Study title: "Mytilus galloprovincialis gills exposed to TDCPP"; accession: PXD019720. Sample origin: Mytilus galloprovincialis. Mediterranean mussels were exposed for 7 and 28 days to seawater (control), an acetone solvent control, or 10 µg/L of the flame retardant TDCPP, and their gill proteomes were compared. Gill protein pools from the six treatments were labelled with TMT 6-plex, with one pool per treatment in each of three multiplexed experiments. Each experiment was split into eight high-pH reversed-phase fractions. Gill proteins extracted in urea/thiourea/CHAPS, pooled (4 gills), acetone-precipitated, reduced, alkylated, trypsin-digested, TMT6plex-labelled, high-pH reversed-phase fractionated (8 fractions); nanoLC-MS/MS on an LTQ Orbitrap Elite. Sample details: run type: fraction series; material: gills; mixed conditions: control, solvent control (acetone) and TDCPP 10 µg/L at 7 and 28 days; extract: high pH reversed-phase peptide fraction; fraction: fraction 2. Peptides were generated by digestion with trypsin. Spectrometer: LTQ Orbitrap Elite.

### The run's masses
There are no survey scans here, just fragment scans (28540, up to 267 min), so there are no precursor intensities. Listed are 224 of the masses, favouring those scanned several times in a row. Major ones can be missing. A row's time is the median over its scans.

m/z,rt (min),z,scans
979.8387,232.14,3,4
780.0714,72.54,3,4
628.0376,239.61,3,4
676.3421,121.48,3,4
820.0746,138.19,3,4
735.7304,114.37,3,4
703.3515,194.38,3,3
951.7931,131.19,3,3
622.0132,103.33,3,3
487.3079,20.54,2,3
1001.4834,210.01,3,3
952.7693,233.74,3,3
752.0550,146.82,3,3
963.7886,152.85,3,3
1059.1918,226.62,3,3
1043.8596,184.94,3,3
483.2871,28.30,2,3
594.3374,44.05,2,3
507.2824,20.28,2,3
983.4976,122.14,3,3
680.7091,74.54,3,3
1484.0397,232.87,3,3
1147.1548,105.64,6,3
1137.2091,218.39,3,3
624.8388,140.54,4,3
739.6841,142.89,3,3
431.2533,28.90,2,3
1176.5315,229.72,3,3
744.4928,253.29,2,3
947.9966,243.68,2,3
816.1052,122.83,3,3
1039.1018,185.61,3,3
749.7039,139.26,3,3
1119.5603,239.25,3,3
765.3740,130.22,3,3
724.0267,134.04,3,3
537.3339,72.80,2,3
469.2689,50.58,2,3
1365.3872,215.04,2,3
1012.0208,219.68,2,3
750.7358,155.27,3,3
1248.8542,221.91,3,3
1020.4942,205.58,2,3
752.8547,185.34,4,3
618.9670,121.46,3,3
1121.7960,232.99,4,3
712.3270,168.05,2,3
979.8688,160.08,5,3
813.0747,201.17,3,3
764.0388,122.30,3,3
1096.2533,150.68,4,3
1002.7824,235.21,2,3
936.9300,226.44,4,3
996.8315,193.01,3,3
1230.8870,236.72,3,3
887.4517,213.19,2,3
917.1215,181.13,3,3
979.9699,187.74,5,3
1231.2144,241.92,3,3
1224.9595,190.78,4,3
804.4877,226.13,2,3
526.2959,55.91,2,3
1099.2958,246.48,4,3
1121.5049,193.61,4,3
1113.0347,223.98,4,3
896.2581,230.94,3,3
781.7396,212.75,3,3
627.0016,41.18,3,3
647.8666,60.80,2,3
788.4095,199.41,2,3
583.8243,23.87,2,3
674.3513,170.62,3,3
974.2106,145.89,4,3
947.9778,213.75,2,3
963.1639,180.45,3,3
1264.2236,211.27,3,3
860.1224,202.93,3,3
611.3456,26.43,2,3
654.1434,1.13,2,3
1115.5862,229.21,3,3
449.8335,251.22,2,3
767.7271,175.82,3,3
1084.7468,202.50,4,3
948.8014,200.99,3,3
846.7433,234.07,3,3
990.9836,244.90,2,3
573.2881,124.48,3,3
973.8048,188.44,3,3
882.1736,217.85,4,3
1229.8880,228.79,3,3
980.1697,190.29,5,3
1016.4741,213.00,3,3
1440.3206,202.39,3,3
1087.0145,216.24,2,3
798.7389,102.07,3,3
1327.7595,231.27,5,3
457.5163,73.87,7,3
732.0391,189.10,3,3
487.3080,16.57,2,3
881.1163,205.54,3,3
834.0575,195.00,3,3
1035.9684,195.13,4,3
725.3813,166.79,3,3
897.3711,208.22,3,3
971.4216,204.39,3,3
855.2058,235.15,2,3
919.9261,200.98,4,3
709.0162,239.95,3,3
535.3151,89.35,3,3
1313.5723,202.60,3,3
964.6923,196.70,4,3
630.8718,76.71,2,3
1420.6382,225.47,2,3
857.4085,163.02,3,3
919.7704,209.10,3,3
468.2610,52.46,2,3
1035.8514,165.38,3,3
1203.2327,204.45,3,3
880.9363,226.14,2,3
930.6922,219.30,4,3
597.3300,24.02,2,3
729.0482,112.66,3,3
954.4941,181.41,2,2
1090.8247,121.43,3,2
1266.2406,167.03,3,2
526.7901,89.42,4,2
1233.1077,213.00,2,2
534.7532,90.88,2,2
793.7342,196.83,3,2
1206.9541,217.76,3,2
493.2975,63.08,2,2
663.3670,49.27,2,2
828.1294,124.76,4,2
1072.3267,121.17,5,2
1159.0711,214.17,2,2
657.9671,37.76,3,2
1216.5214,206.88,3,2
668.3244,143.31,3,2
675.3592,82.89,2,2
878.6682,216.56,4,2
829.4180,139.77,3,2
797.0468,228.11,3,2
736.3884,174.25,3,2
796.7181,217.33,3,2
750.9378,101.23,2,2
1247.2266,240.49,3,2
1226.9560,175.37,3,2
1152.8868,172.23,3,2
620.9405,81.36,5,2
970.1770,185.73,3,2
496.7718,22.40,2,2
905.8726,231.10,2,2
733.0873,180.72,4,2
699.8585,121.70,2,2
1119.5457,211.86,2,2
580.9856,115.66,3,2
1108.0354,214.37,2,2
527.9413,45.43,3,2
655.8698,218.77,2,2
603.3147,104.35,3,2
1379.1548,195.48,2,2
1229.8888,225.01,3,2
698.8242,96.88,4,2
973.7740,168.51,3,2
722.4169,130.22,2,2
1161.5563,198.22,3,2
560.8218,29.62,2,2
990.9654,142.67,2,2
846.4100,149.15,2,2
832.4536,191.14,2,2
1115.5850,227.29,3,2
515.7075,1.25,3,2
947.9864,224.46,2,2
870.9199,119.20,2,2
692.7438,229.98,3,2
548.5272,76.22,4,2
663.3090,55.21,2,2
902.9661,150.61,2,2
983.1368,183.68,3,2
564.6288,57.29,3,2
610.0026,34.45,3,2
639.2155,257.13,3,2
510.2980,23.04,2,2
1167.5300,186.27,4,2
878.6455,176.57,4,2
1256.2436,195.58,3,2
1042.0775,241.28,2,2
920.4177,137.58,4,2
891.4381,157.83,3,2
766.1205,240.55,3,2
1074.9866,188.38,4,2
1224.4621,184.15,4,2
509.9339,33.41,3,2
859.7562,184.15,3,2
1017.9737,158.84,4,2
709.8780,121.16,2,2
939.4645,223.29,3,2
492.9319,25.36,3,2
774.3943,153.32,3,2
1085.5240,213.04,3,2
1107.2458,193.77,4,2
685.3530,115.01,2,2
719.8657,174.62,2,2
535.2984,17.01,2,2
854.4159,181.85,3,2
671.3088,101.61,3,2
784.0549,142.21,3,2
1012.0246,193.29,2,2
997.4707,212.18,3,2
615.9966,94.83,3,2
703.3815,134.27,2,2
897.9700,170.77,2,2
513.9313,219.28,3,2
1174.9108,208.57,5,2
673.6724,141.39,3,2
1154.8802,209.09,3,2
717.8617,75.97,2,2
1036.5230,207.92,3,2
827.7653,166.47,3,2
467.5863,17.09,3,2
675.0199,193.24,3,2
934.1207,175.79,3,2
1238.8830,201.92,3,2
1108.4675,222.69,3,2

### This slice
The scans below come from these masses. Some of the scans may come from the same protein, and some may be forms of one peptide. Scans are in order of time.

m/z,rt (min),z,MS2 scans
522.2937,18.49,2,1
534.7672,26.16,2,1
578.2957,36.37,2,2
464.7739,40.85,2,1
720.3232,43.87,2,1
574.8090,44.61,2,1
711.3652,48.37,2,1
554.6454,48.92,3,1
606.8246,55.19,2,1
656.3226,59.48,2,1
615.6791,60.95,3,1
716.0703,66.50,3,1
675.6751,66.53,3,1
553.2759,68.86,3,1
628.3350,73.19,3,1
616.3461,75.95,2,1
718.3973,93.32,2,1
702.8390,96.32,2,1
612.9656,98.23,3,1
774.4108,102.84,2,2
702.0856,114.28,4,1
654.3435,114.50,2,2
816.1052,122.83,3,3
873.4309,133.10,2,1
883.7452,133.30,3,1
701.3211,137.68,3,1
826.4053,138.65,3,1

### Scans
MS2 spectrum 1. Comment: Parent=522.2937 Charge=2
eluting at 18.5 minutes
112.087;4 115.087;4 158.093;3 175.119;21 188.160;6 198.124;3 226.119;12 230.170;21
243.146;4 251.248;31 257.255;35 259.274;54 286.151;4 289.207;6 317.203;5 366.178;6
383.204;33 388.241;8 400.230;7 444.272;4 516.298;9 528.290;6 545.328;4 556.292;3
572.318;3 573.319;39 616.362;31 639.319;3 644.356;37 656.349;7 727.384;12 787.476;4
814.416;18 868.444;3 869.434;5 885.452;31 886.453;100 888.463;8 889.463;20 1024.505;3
Labelled peaks: 573.32 (b4) | 644.36 (b5) | 383.20 (y3-NH3) | 616.36 (a5) | 230.17 (intact tag) | 175.12 (y1) | 727.38 (y7) | 226.12 (int. GAP) | 516.30 (b3) | 388.24 (b2) | 656.35 (y6) | 400.23 (y3) | 528.29 (y5) | 289.21 (a1) | 317.20 (b1) | 112.09 (immonium R-NH3) | 286.15 (y2-NH3) | 545.33 (a4) | 158.09 (y1-NH3) | 556.29 (b4-NH3) | 639.32 (y6-NH3)
Putative peptide: [TMT6plex]-SAQGAPQR [99%]

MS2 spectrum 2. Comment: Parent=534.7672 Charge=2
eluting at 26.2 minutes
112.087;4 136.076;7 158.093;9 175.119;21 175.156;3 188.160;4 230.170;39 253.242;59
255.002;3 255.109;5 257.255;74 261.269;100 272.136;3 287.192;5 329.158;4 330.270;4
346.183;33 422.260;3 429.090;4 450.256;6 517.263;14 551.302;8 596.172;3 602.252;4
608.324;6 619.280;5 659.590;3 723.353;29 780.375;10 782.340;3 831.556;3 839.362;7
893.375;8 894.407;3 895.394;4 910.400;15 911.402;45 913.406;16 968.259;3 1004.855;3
Labelled peaks: 230.17 (intact tag) | 346.18 (y3) | 723.35 (b5) | 175.12 (y1) | 780.38 (b6) | 158.09 (y1-NH3) | 551.30 (b3) | 136.08 (immonium Y) | 608.32 (b4) | 450.26 (b2) | 287.19 (b1) | 619.28 (y6) | 602.25 (y6-NH3) | 329.16 (y3-NH3) | 112.09 (immonium R-NH3) | 782.34 (y7) | 894.41 (b7) | 422.26 (a2) | 272.14 (y2-NH3)
Putative peptide: [TMT6plex]-GYTGDGNR [99%]

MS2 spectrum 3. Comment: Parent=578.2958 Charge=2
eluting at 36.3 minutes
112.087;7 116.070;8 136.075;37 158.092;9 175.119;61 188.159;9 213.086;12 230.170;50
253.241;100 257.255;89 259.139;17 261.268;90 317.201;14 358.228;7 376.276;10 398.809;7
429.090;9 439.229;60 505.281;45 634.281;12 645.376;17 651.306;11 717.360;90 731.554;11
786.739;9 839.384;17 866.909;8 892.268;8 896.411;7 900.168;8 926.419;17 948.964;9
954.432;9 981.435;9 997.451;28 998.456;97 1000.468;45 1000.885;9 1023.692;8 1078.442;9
Labelled peaks: 717.36 (b5) | 175.12 (y1) | 439.23 (y3) | 230.17 (intact tag) | 505.28 (b3) | 136.08 (immonium Y) | 259.14 (y2-NH3) | 839.38 (y7) | 317.20 (b1) | 634.28 (y5-NH3) | 651.31 (y5) | 158.09 (y1-NH3) | 112.09 (immonium R-NH3)
Putative peptide: [TMT6plex]-STSPDYTR [35%]

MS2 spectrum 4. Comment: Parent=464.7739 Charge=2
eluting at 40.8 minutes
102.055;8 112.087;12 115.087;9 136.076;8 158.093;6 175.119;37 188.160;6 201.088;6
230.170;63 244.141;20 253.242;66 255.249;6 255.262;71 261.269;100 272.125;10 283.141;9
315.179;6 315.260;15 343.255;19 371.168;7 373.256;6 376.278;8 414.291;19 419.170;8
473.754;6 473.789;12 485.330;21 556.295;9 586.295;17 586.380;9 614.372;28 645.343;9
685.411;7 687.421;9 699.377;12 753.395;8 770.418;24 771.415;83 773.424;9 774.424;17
Labelled peaks: 230.17 (intact tag) | 175.12 (y1) | 614.37 (b4) | 485.33 (b3) | 244.14 (y2) | 343.26 (b1) | 414.29 (b2) | 586.30 (y6) | 315.26 (a1) | 112.09 (immonium R-NH3) | 272.13 (int. AAE) | 586.38 (a4) | 102.06 (immonium E) | 685.41 (b5) | 158.09 (y1-NH3) | 315.18 (y3)
Putative peptide: [TMT6plex]-IAAEAS[Dehydrated]R [90%]

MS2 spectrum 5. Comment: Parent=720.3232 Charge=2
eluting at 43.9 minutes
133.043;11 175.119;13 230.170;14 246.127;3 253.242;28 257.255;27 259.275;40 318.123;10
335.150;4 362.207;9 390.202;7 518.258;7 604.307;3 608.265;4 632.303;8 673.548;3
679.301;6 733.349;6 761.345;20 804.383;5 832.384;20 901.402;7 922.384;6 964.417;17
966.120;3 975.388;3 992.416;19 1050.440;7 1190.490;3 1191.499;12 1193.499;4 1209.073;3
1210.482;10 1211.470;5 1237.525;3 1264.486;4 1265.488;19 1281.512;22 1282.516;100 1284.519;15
Labelled peaks: 832.38 (b5) | 761.35 (b4) | 992.42 (b6) | 964.42 (a6) | 230.17 (intact tag) | 175.12 (y1) | 133.04 (immonium C(cam)) | 318.12 (y2-NH3) | 362.21 (a1) | 632.30 (b3) | 390.20 (b1) | 518.26 (b2) | 1050.44 (y8) | 922.38 (y7) | 679.30 (y5) | 733.35 (a4) | 804.38 (a5) | 335.15 (y2) | 608.27 (y4) | 604.31 (a3) | 975.39 (b6-NH3)
Putative peptide: [TMT6plex]-C[Carbamidomethyl]QNEAC[Carbamidomethyl]IC[Carbamidomethyl]R [99%]

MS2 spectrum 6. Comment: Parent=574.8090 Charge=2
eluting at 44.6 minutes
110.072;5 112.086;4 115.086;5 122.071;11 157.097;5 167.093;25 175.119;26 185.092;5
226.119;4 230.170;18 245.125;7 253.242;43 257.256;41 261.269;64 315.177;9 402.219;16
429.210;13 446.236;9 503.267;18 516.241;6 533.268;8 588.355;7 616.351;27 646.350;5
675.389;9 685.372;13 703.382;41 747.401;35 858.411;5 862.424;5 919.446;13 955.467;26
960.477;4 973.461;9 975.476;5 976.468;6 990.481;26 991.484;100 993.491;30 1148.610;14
Labelled peaks: 703.38 (b5) | 747.40 (y7) | 616.35 (b4) | 175.12 (y1) | 230.17 (intact tag) | 503.27 (b3) | 402.22 (b2) | 1148.61 (prec) | 685.37 (b5-H2O) | 429.21 (y4-NH3) | 446.24 (y4) | 675.39 (a5) | 533.27 (y5) | 588.36 (a4) | 245.13 (y2-NH3) | 516.24 (y5-NH3) | 646.35 (y6) | 862.42 (y8) | 112.09 (immonium R-NH3)
Putative peptide: [TMT6plex]-GDTLSPSSR [99%]

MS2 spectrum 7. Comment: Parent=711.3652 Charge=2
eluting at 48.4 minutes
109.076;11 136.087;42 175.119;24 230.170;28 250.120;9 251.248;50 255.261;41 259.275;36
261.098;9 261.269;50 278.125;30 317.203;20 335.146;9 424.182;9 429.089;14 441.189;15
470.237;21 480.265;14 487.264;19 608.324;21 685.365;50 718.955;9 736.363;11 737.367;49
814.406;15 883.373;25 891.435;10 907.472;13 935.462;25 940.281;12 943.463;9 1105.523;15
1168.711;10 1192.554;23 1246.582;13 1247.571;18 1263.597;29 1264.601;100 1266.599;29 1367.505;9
Labelled peaks: 685.37 (y6) | 737.37 (b4) | 230.17 (intact tag) | 935.46 (b6) | 175.12 (y1) | 608.32 (b3) | 470.24 (y4-NH3) | 317.20 (b1) | 487.26 (y4) | 814.41 (y7) | 1105.52 (y9) | 480.27 (b2) | 907.47 (a6)
Putative peptide: [TMT6plex]-SYQEPTPSQR [99%]

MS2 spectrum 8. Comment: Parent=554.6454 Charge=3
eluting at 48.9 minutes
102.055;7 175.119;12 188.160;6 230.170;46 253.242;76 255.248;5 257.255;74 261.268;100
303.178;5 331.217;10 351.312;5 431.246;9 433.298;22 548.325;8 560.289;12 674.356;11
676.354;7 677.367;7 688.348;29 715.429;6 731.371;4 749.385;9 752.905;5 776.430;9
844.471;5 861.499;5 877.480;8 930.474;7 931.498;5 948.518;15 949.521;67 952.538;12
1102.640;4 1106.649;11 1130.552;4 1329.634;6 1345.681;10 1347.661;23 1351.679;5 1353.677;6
Labelled peaks: 230.17 (intact tag) | 688.35 (b4) | 560.29 (b3) | 175.12 (y1) | 331.22 (y3²⁺) | 431.25 (b2) | 930.47 (b6) | 102.06 (immonium E) | 715.43 (y4-NH3) | 861.50 (y5) | 844.47 (y5-NH3) | 1102.64 (y7) | 1130.55 (b8)
Putative peptide: [TMT6plex]-SNEQLEAEK[TMT6plex]R [99%]

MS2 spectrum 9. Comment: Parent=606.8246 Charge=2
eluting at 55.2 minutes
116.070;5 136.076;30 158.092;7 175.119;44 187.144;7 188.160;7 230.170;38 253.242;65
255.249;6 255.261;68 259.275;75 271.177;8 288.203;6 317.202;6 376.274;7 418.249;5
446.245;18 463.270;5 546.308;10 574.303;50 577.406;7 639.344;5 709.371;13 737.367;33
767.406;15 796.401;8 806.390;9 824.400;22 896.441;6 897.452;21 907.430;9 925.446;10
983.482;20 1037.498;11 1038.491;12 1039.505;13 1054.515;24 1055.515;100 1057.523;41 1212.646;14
Labelled peaks: 574.30 (b3) | 175.12 (y1) | 230.17 (intact tag) | 737.37 (b4) | 136.08 (immonium Y) | 824.40 (b5) | 897.45 (a6) | 446.25 (b2) | 767.41 (y6) | 1212.65 (prec) | 709.37 (a4) | 925.45 (b6) | 546.31 (a3) | 907.43 (b6-H2O) | 806.39 (b5-H2O) | 796.40 (a5) | 271.18 (y2-NH3) | 158.09 (y1-NH3) | 317.20 (b1) | 896.44 (y7) | 288.20 (y2) | 418.25 (a2) | 639.34 (y5)
Putative peptide: [TMT6plex]-SEQYSTLR [99%]

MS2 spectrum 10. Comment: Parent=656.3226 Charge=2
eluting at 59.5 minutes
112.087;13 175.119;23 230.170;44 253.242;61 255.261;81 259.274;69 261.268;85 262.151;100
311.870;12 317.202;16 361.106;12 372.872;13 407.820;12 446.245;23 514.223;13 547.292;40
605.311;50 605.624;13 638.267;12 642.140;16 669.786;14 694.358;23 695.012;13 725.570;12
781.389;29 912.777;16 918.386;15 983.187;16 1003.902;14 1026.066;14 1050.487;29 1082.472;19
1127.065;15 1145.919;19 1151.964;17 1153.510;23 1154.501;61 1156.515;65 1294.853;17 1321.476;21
Labelled peaks: 262.15 (y2) | 230.17 (intact tag) | 547.29 (b3) | 1050.49 (b8) | 781.39 (b5) | 694.36 (b4) | 175.12 (y1) | 446.25 (b2) | 317.20 (b1) | 514.22 (y5-NH3) | 112.09 (immonium R-NH3)
Putative peptide: [TMT6plex]-SETFSPGDSR [99%]

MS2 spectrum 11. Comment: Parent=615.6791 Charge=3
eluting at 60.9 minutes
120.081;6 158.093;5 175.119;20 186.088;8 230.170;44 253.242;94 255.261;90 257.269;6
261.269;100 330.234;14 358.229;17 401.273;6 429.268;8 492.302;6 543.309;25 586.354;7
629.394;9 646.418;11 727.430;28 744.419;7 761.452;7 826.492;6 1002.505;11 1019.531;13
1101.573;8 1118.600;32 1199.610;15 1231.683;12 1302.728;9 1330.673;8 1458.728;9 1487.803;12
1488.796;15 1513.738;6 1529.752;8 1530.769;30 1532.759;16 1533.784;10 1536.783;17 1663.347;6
Labelled peaks: 230.17 (intact tag) | 1118.60 (y7) | 727.43 (b5) | 543.31 (b3) | 175.12 (y1) | 358.23 (b1) | 1488.80 (y11+i) | 1199.61 (b9) | 330.23 (a1) | 1019.53 (y6) | 1487.80 (y11) | 1231.68 (y8) | 646.42 (y3) | 1002.51 (y6-NH3) | 1302.73 (y9) | 629.39 (y3-NH3) | 429.27 (b2) | 1101.57 (y7-NH3) | 744.42 (y4-NH3) | 761.45 (y4) | 826.49 (b6) | 401.27 (a2) | 158.09 (y1-NH3)
Putative peptide: [TMT6plex]-QANAIVEEDNK[TMT6plex]R [99%]

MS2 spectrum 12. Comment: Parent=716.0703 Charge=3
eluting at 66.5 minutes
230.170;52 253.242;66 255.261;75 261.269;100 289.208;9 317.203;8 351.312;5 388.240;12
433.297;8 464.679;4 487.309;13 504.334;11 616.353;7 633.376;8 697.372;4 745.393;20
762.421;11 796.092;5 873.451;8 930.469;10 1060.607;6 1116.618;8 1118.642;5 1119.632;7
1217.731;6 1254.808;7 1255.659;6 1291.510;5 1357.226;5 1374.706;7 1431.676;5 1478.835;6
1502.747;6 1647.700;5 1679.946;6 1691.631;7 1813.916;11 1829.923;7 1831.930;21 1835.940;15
Labelled peaks: 230.17 (intact tag) | 745.39 (b5) | 487.31 (b3) | 388.24 (b2) | 762.42 (y5) | 504.33 (y3) | 930.47 (b7) | 289.21 (a1) | 433.30 (y2) | 317.20 (b1) | 873.45 (b6) | 633.38 (y4) | 616.35 (b4)
Putative peptide: [TMT6plex]-SAVEEQGPK[TMT6plex]EEAGK[TMT6plex] [99%]

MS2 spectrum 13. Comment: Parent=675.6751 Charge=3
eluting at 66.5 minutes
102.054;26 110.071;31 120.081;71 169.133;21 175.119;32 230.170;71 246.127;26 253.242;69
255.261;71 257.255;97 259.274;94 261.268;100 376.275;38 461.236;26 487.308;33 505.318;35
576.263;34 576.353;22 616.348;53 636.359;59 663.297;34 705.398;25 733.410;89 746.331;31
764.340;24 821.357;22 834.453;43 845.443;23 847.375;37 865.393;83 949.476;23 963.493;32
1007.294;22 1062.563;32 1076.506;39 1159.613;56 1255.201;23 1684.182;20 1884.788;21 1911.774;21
Labelled peaks: 733.41 (y6) | 865.39 (b6) | 230.17 (intact tag) | 636.36 (y5) | 1159.61 (y10) | 834.45 (y7) | 847.38 (b6-H2O) | 576.26 (b3) | 663.30 (b4) | 963.49 (y8) | 175.12 (y1) | 1062.56 (y9) | 746.33 (b5-H2O) | 110.07 (immonium H) | 461.24 (b2) | 102.05 (immonium E) | 764.34 (b5)
Putative peptide: [TMT6plex]-C[Carbamidomethyl]ADSTTPVETPPIHNR with an M+1 precursor [99%]

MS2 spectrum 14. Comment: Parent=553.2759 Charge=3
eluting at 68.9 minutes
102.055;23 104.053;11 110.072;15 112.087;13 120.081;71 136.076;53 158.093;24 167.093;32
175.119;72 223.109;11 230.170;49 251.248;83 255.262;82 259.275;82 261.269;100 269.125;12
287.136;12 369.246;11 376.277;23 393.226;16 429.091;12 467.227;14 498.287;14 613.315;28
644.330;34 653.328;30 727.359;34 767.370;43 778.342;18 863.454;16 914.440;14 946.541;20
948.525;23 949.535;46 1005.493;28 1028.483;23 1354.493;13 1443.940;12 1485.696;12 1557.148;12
Labelled peaks: 175.12 (y1) | 120.08 (immonium F) | 136.08 (immonium Y) | 230.17 (intact tag) | 767.37 (y6) | 727.36 (b4-NH3) | 653.33 (y5) | 1005.49 (b6) | 613.32 (b3-NH3) | 158.09 (y1-NH3) | 102.06 (immonium E) | 1028.48 (y8) | 914.44 (y7) | 467.23 (y3) | 498.29 (b2-NH3) | 112.09 (immonium R-NH3) | 287.14 (y2-NH3)
Putative peptide: [TMT6plex]-REDNFNVSYER [99%]

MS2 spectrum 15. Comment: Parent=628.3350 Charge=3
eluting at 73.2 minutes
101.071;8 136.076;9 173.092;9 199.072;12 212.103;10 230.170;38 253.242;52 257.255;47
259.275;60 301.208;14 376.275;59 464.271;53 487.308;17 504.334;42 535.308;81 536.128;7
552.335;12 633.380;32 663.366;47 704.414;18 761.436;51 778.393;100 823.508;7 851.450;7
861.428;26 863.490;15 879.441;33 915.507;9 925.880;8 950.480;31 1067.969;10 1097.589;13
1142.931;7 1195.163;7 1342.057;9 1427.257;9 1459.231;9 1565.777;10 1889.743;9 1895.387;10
Labelled peaks: 778.39 (b5) | 535.31 (b3) | 376.28 (y1) | 464.27 (b2) | 761.44 (y5) | 663.37 (b4) | 504.33 (y2) | 230.17 (intact tag) | 879.44 (b6) | 633.38 (y3) | 950.48 (b7) | 861.43 (b6-H2O) | 704.41 (y4) | 487.31 (y2-NH3) | 301.21 (b1) | 1565.78 (y13-NH3) | 136.08 (immonium Y) | 915.51 (y7-H2O) | 173.09 (int. TA) | 101.07 (immonium Q) | 851.45 (a6)
Putative peptide: [TMT6plex]-AYAQDTAATGAEQK[TMT6plex] [99%]

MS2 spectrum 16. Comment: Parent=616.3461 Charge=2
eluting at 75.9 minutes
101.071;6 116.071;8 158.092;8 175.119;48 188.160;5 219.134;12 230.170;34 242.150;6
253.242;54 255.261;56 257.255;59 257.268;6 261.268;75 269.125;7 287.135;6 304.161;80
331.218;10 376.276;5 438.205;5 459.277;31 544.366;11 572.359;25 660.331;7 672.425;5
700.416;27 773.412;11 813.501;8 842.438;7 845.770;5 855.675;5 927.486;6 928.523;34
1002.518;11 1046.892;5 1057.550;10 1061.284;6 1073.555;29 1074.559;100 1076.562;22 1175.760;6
Labelled peaks: 304.16 (y2) | 175.12 (y1) | 928.52 (b6) | 230.17 (intact tag) | 459.28 (b2) | 700.42 (b4) | 572.36 (b3) | 544.37 (a3) | 773.41 (y6) | 331.22 (b1) | 158.09 (y1-NH3) | 813.50 (b5) | 660.33 (y5) | 101.07 (immonium Q) | 287.14 (y2-NH3) | 672.43 (a4)
Putative peptide: [TMT6plex]-TQLQLDER [99%]

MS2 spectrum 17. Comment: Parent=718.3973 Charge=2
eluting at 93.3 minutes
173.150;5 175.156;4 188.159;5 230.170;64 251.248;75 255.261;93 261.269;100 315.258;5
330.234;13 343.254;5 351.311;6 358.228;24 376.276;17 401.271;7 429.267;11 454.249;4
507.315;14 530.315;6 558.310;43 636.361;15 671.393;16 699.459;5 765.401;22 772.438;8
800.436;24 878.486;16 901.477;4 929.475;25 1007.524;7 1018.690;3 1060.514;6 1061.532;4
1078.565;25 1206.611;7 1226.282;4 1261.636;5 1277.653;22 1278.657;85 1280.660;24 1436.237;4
Labelled peaks: 230.17 (intact tag) | 558.31 (b3) | 1078.57 (y7) | 929.48 (b6) | 800.44 (b5) | 358.23 (b1) | 765.40 (y4) | 376.28 (y1) | 671.39 (b4) | 878.49 (y5) | 636.36 (y3) | 507.32 (y2) | 330.23 (a1) | 429.27 (b2) | 772.44 (a5) | 1007.52 (y6) | 401.27 (a2) | 530.32 (a3) | 1060.51 (b7) | 901.48 (a6) | 1061.53 (y7-NH3)
Putative peptide: [TMT6plex]-QAEIEEMK[TMT6plex] [99%]

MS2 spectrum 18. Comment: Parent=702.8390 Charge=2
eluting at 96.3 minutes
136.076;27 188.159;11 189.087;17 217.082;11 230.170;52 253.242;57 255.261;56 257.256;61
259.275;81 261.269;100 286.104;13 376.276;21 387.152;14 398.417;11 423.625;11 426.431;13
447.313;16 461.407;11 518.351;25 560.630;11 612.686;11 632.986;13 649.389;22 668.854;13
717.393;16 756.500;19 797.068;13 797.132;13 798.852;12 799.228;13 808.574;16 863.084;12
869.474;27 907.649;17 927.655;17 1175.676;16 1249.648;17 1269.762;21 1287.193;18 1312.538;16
Labelled peaks: -
Putative peptide: no peptide assigned

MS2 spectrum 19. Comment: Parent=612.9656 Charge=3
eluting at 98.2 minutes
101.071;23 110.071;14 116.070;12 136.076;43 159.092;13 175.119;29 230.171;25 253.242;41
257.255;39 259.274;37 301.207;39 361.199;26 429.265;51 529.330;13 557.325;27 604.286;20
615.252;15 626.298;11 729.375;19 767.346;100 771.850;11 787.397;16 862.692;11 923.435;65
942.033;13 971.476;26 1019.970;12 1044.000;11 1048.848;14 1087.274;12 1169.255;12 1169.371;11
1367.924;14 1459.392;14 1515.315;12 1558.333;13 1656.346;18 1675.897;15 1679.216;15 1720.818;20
Labelled peaks: 767.35 (y5) | 923.44 (y7) | 429.27 (b2) | 136.08 (immonium Y) | 301.21 (b1) | 175.12 (y1) | 557.33 (b3) | 361.20 (y2) | 971.48 (b8) | 230.17 (intact tag) | 101.07 (immonium Q) | 604.29 (y4) | 729.38 (b5) | 159.09 (immonium W) | 529.33 (a3)
Putative peptide: [TMT6plex]-AQQGN[Deamidated]GQGVYNEWR [90%]

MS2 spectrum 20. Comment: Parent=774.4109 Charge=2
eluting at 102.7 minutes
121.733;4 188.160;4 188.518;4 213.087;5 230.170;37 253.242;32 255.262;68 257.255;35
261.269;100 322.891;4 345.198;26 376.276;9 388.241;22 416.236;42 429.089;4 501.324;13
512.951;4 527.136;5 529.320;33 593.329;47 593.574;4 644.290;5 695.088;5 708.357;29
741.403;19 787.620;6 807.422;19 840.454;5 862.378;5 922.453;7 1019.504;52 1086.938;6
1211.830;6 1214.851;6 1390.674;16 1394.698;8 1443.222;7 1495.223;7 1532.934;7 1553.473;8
Labelled peaks: 1019.50 (y7) | 593.33 (y3) | 416.24 (b2) | 230.17 (intact tag) | 529.32 (b3) | 708.36 (y4) | 345.20 (b1) | 388.24 (a2) | 807.42 (y5) | 741.40 (b5) | 501.32 (a3) | 376.28 (y1) | 922.45 (y6) | 213.09 (int. PD)
Putative peptide: [TMT6plex]-DAIPDVN[Deamidated]GC[Carbamidomethyl]K[TMT6plex] [99%]

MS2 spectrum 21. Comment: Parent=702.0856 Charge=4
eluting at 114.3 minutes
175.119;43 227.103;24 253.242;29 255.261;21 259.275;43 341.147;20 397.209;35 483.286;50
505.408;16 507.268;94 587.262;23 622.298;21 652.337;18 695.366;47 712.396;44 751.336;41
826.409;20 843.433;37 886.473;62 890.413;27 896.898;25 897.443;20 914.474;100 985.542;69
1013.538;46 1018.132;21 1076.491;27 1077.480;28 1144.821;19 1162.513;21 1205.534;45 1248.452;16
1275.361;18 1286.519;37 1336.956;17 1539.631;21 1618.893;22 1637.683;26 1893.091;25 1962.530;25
Labelled peaks: 914.47 (b6) | 507.27 (y4) | 985.54 (a7) | 886.47 (a6) | 483.29 (b2-NH3) | 695.37 (b4-NH3) | 1013.54 (b7) | 1205.53 (y9-NH3) | 712.40 (b4) | 175.12 (y1) | 751.34 (y6) | 843.43 (b5) | 397.21 (int. AVPE) | 890.41 (y7-NH3) | 1076.49 (y8-NH3) | 896.90 (y14²⁺) | 227.10 (int. PE) | 587.26 (int. WRED) | 622.30 (y5) | 897.44 (b6-NH3) | 826.41 (b5-NH3) | 341.15 (int. PEN)
Putative peptide: [TMT6plex]-RNPDMAVPENTEEWREDFNAR [90%]

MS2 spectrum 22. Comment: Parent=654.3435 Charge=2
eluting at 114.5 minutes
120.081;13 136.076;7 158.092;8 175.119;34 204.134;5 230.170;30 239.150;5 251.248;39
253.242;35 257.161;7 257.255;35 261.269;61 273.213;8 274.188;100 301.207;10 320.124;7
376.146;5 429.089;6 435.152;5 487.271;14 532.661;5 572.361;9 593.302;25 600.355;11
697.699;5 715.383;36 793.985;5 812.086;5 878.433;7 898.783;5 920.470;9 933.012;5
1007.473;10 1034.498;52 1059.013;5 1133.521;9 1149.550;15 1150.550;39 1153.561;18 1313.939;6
Labelled peaks: 274.19 (y2) | 1034.50 (b8) | 715.38 (b5) | 175.12 (y1) | 230.17 (intact tag) | 593.30 (y5) | 487.27 (b3) | 120.08 (immonium F) | 600.36 (b4) | 1007.47 (y9) | 301.21 (b1) | 572.36 (a4) | 158.09 (y1-NH3) | 273.21 (a1) | 257.16 (y2-NH3) | 320.12 (int. DFG) | 878.43 (y8) | 435.15 (int. DFGD)
Putative peptide: [TMT6plex]-AEGIDFGDVR [99%]

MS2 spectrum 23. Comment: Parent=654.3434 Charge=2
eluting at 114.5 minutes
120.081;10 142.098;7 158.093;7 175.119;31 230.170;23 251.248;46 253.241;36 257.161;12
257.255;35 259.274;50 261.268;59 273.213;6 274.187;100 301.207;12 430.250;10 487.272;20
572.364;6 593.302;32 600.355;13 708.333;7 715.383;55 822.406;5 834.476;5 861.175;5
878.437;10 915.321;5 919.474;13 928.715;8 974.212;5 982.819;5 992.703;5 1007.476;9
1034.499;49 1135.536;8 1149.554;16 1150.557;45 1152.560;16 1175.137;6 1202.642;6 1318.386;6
Same precursor as scan 22 and at about the same time. Recurring here: scan 22's b4, b5, b8, y1, y2, y5, y8 and y9.
Labelled peaks: 274.19 (y2) | 715.38 (b5) | 1034.50 (b8) | 593.30 (y5) | 175.12 (y1) | 230.17 (intact tag) | 487.27 (b3) | 919.47 (b7) | 600.36 (b4) | 257.16 (y2-NH3) | 301.21 (b1) | 120.08 (immonium F) | 878.44 (y8) | 430.25 (b2) | 1007.48 (y9) | 158.09 (y1-NH3) | 708.33 (y6) | 572.36 (a4) | 273.21 (a1)
Putative peptide: [TMT6plex]-AEGIDFGDVR [99%]

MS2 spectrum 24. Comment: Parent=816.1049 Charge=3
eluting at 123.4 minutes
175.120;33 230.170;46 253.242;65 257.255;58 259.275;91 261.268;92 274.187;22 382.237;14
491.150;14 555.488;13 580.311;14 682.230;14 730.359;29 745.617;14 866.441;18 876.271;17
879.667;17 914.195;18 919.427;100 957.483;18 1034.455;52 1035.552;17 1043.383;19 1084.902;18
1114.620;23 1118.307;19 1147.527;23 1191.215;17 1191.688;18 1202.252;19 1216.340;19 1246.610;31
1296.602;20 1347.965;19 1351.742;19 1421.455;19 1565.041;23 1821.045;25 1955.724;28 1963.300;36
Labelled peaks: 919.43 (y7) | 1034.46 (y8) | 230.17 (intact tag) | 175.12 (y1) | 1246.61 (y10) | 730.36 (b5) | 1147.53 (y9) | 274.19 (y2) | 957.48 (b13-NH3²⁺)
Putative peptide: [TMT6plex]-AANEDK[TMT6plex]IVIN[Deamidated]NC[Carbamidomethyl]ELEVR [90%]

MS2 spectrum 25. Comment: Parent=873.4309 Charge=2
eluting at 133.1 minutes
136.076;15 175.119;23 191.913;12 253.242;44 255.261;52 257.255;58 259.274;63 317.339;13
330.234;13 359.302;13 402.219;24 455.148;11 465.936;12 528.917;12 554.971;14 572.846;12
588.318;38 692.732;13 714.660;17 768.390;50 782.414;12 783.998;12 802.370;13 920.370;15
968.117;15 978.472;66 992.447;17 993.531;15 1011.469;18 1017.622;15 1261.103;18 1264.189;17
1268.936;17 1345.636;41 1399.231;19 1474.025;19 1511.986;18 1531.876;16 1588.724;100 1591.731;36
Labelled peaks: 978.47 (b8) | 768.39 (y6) | 588.32 (b4) | 402.22 (b2) | 175.12 (y1) | 1011.47 (y9) | 136.08 (immonium Y)
Putative peptide: [TMT6plex]-GDSVFGADYSTLER [90%]

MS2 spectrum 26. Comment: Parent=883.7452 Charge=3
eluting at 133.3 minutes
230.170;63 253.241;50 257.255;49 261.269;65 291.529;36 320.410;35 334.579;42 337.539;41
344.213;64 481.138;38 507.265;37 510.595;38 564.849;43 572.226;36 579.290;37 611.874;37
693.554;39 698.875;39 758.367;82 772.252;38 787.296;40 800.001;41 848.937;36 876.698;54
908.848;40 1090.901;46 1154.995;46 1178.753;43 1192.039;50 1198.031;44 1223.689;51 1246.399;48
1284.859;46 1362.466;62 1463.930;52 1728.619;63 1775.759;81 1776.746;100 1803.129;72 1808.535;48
Labelled peaks: 758.37 (b5) | 1775.76 (y14-NH3) | 344.21 (b1) | 230.17 (intact tag) | 507.27 (y4)
Putative peptide: [TMT6plex]-NPDMAVPENTEEWREDFNAR [60%]

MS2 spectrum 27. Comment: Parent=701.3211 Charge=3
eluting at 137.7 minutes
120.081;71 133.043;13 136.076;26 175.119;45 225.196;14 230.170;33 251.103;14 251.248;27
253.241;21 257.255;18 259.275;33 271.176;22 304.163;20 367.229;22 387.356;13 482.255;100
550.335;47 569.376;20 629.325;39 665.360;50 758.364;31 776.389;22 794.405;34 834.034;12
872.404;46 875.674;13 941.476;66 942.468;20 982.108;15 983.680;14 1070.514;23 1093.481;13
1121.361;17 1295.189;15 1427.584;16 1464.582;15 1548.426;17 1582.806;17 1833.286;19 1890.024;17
Labelled peaks: 482.26 (b2) | 120.08 (immonium F) | 941.48 (y7) | 665.36 (y5) | 550.34 (y4) | 872.40 (b5) | 175.12 (y1) | 629.33 (b3) | 794.41 (y6) | 230.17 (intact tag) | 758.36 (b4) | 136.08 (immonium Y) | 1070.51 (y8) | 271.18 (y2-NH3) | 776.39 (y6-H2O) | 367.23 (b1) | 133.04 (immonium C(cam))
Putative peptide: [TMT6plex]-HDFENC[Carbamidomethyl]EFEDYVLR [99%]

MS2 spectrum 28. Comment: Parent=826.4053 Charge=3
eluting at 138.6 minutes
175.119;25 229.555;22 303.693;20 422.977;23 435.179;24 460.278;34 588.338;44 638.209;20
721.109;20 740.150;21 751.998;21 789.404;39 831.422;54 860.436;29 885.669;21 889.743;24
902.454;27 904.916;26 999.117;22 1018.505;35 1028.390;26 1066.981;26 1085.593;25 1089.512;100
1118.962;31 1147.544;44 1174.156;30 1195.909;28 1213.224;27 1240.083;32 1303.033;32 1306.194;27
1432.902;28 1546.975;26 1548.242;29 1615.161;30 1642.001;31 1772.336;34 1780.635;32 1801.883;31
Labelled peaks: 1089.51 (b8) | 831.42 (b6) | 588.34 (b4) | 1147.54 (y11) | 789.40 (y7) | 1018.51 (y10) | 460.28 (b2) | 860.44 (y8) | 175.12 (y1)
Putative peptide: [TMT6plex]-MVGAQDEELQEASAGC[Carbamidomethyl]IGNIR [90%]

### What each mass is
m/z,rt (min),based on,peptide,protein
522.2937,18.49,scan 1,[TMT6plex]-SAQGAPQR,Citrate transport protein (A0A8B6GQ82)
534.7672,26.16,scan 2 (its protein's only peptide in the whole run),[TMT6plex]-GYTGDGNR,Uncharacterized protein (A0A8B6GPV5) (rests on one peptide)
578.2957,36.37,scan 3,[TMT6plex]-STSPDYTR (only a guess),"Calponin-homology (CH) domain-containing protein (A0A8B6E5J1), if the peptide is right"
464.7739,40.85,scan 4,[TMT6plex]-IAAEAS[Dehydrated]R,H2B
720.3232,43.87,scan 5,[TMT6plex]-C[Carbamidomethyl]QNEAC[Carbamidomethyl]IC[Carbamidomethyl]R,Fibrillin 1 (A0A8B6FCU4)
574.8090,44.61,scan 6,[TMT6plex]-GDTLSPSSR,Ankyrin (A0A8B6H9A3)
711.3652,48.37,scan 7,[TMT6plex]-SYQEPTPSQR,Calponin-homology (CH) domain-containing protein (A0A8B6E5J1)
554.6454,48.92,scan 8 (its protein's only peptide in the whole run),[TMT6plex]-SNEQLEAEK[TMT6plex]R,Nucleoprotein TPR (A0A8B6CXG1) (rests on one peptide)
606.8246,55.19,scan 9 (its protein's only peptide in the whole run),[TMT6plex]-SEQYSTLR,Uncharacterized protein (A0A8B6GI71) (rests on one peptide)
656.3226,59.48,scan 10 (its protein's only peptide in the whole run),[TMT6plex]-SETFSPGDSR,non-specific serine/threonine protein kinase (A0A8B6CJ65) (rests on one peptide)
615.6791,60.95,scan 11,[TMT6plex]-QANAIVEEDNK[TMT6plex]R,Dynein regulatory complex subunit 3 (A0A8B6DGN3)
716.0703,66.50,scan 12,[TMT6plex]-SAVEEQGPK[TMT6plex]EEAGK[TMT6plex],Dynein regulatory complex subunit 3 (A0A8B6DGN3)
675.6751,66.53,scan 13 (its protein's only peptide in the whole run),[TMT6plex]-C[Carbamidomethyl]ADSTTPVETPPIHNR with an M+1 precursor,Small subunit ribosomal protein S24 (A0A8B6DB72) (rests on one peptide)
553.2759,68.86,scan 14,[TMT6plex]-REDNFNVSYER,Calponin-homology (CH) domain-containing protein (A0A8B6E5J1)
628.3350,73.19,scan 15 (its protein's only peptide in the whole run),[TMT6plex]-AYAQDTAATGAEQK[TMT6plex],Uncharacterized protein (A0A8B6HIH3) (rests on one peptide)
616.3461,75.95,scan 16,[TMT6plex]-TQLQLDER,Citrate transport protein (A0A8B6GQ82)
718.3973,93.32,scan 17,[TMT6plex]-QAEIEEMK[TMT6plex],U-box domain-containing protein (A0A8B6HT28)
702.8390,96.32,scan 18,unknown,-
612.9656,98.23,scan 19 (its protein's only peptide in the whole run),[TMT6plex]-AQQGN[Deamidated]GQGVYNEWR,Uncharacterized protein (A0A8B6DPA5) (rests on one peptide)
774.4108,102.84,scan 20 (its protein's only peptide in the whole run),[TMT6plex]-DAIPDVN[Deamidated]GC[Carbamidomethyl]K[TMT6plex],Uncharacterized protein (A0A8B6C387) (rests on one peptide)
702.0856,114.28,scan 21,[TMT6plex]-RNPDMAVPENTEEWREDFNAR,Lupus La protein (A0A8B6G660)
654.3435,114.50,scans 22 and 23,[TMT6plex]-AEGIDFGDVR,Dynein regulatory complex subunit 3 (A0A8B6DGN3)
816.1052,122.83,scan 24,[TMT6plex]-AANEDK[TMT6plex]IVIN[Deamidated]NC[Carbamidomethyl]ELEVR,Lupus La protein (A0A8B6G660)
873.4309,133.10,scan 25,[TMT6plex]-GDSVFGADYSTLER,Ankyrin (A0A8B6H9A3)
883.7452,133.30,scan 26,[TMT6plex]-NPDMAVPENTEEWREDFNAR (uncertain),"Lupus La protein (A0A8B6G660), if the peptide is right"
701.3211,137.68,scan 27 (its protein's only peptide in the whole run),[TMT6plex]-HDFENC[Carbamidomethyl]EFEDYVLR,NADH dehydrogenase [ubiquinone] 1 beta subcomplex subunit 7 (A0A8B6F5Y0) (rests on one peptide)
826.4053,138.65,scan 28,[TMT6plex]-MVGAQDEELQEASAGC[Carbamidomethyl]IGNIR,U-box domain-containing protein (A0A8B6HT28)

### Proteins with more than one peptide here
- Scans 1 and 16: 2 peptides of Citrate transport protein (MGAL_10B017470, A0A8B6GQ82). These scans cover residues 22-29 and 60-67 of its 320 residues.
- Scans 6 and 25: 2 peptides of Ankyrin (MGAL_10B052103, A0A8B6H9A3). These scans cover residues 909-917 and 924-937 of its 1193 residues.
- Scans 7 and 14: 2 peptides of Calponin-homology (CH) domain-containing protein (MGAL_10B064526, A0A8B6E5J1). These scans cover residues 1187-1196 and 1349-1359 of its 1630 residues. Scan 3 may belong here too.
- Scans 11, 12, 22 and 23: 3 peptides of Dynein regulatory complex subunit 3 (MGAL_10B047733, A0A8B6DGN3). These scans cover residues 26-39, 43-52 and 224-235 of its 531 residues.
- Scans 17 and 28: 2 peptides of U-box domain-containing protein (MGAL_10B000890, A0A8B6HT28). These scans cover residues 185-192 and 1033-1053 of its 1065 residues.
- Scans 21 and 24: 2 peptides of Lupus La protein (MGAL_10B084019, A0A8B6G660). These scans cover residues 132-152 and 331-347 of its 416 residues. Scan 26 may belong here too.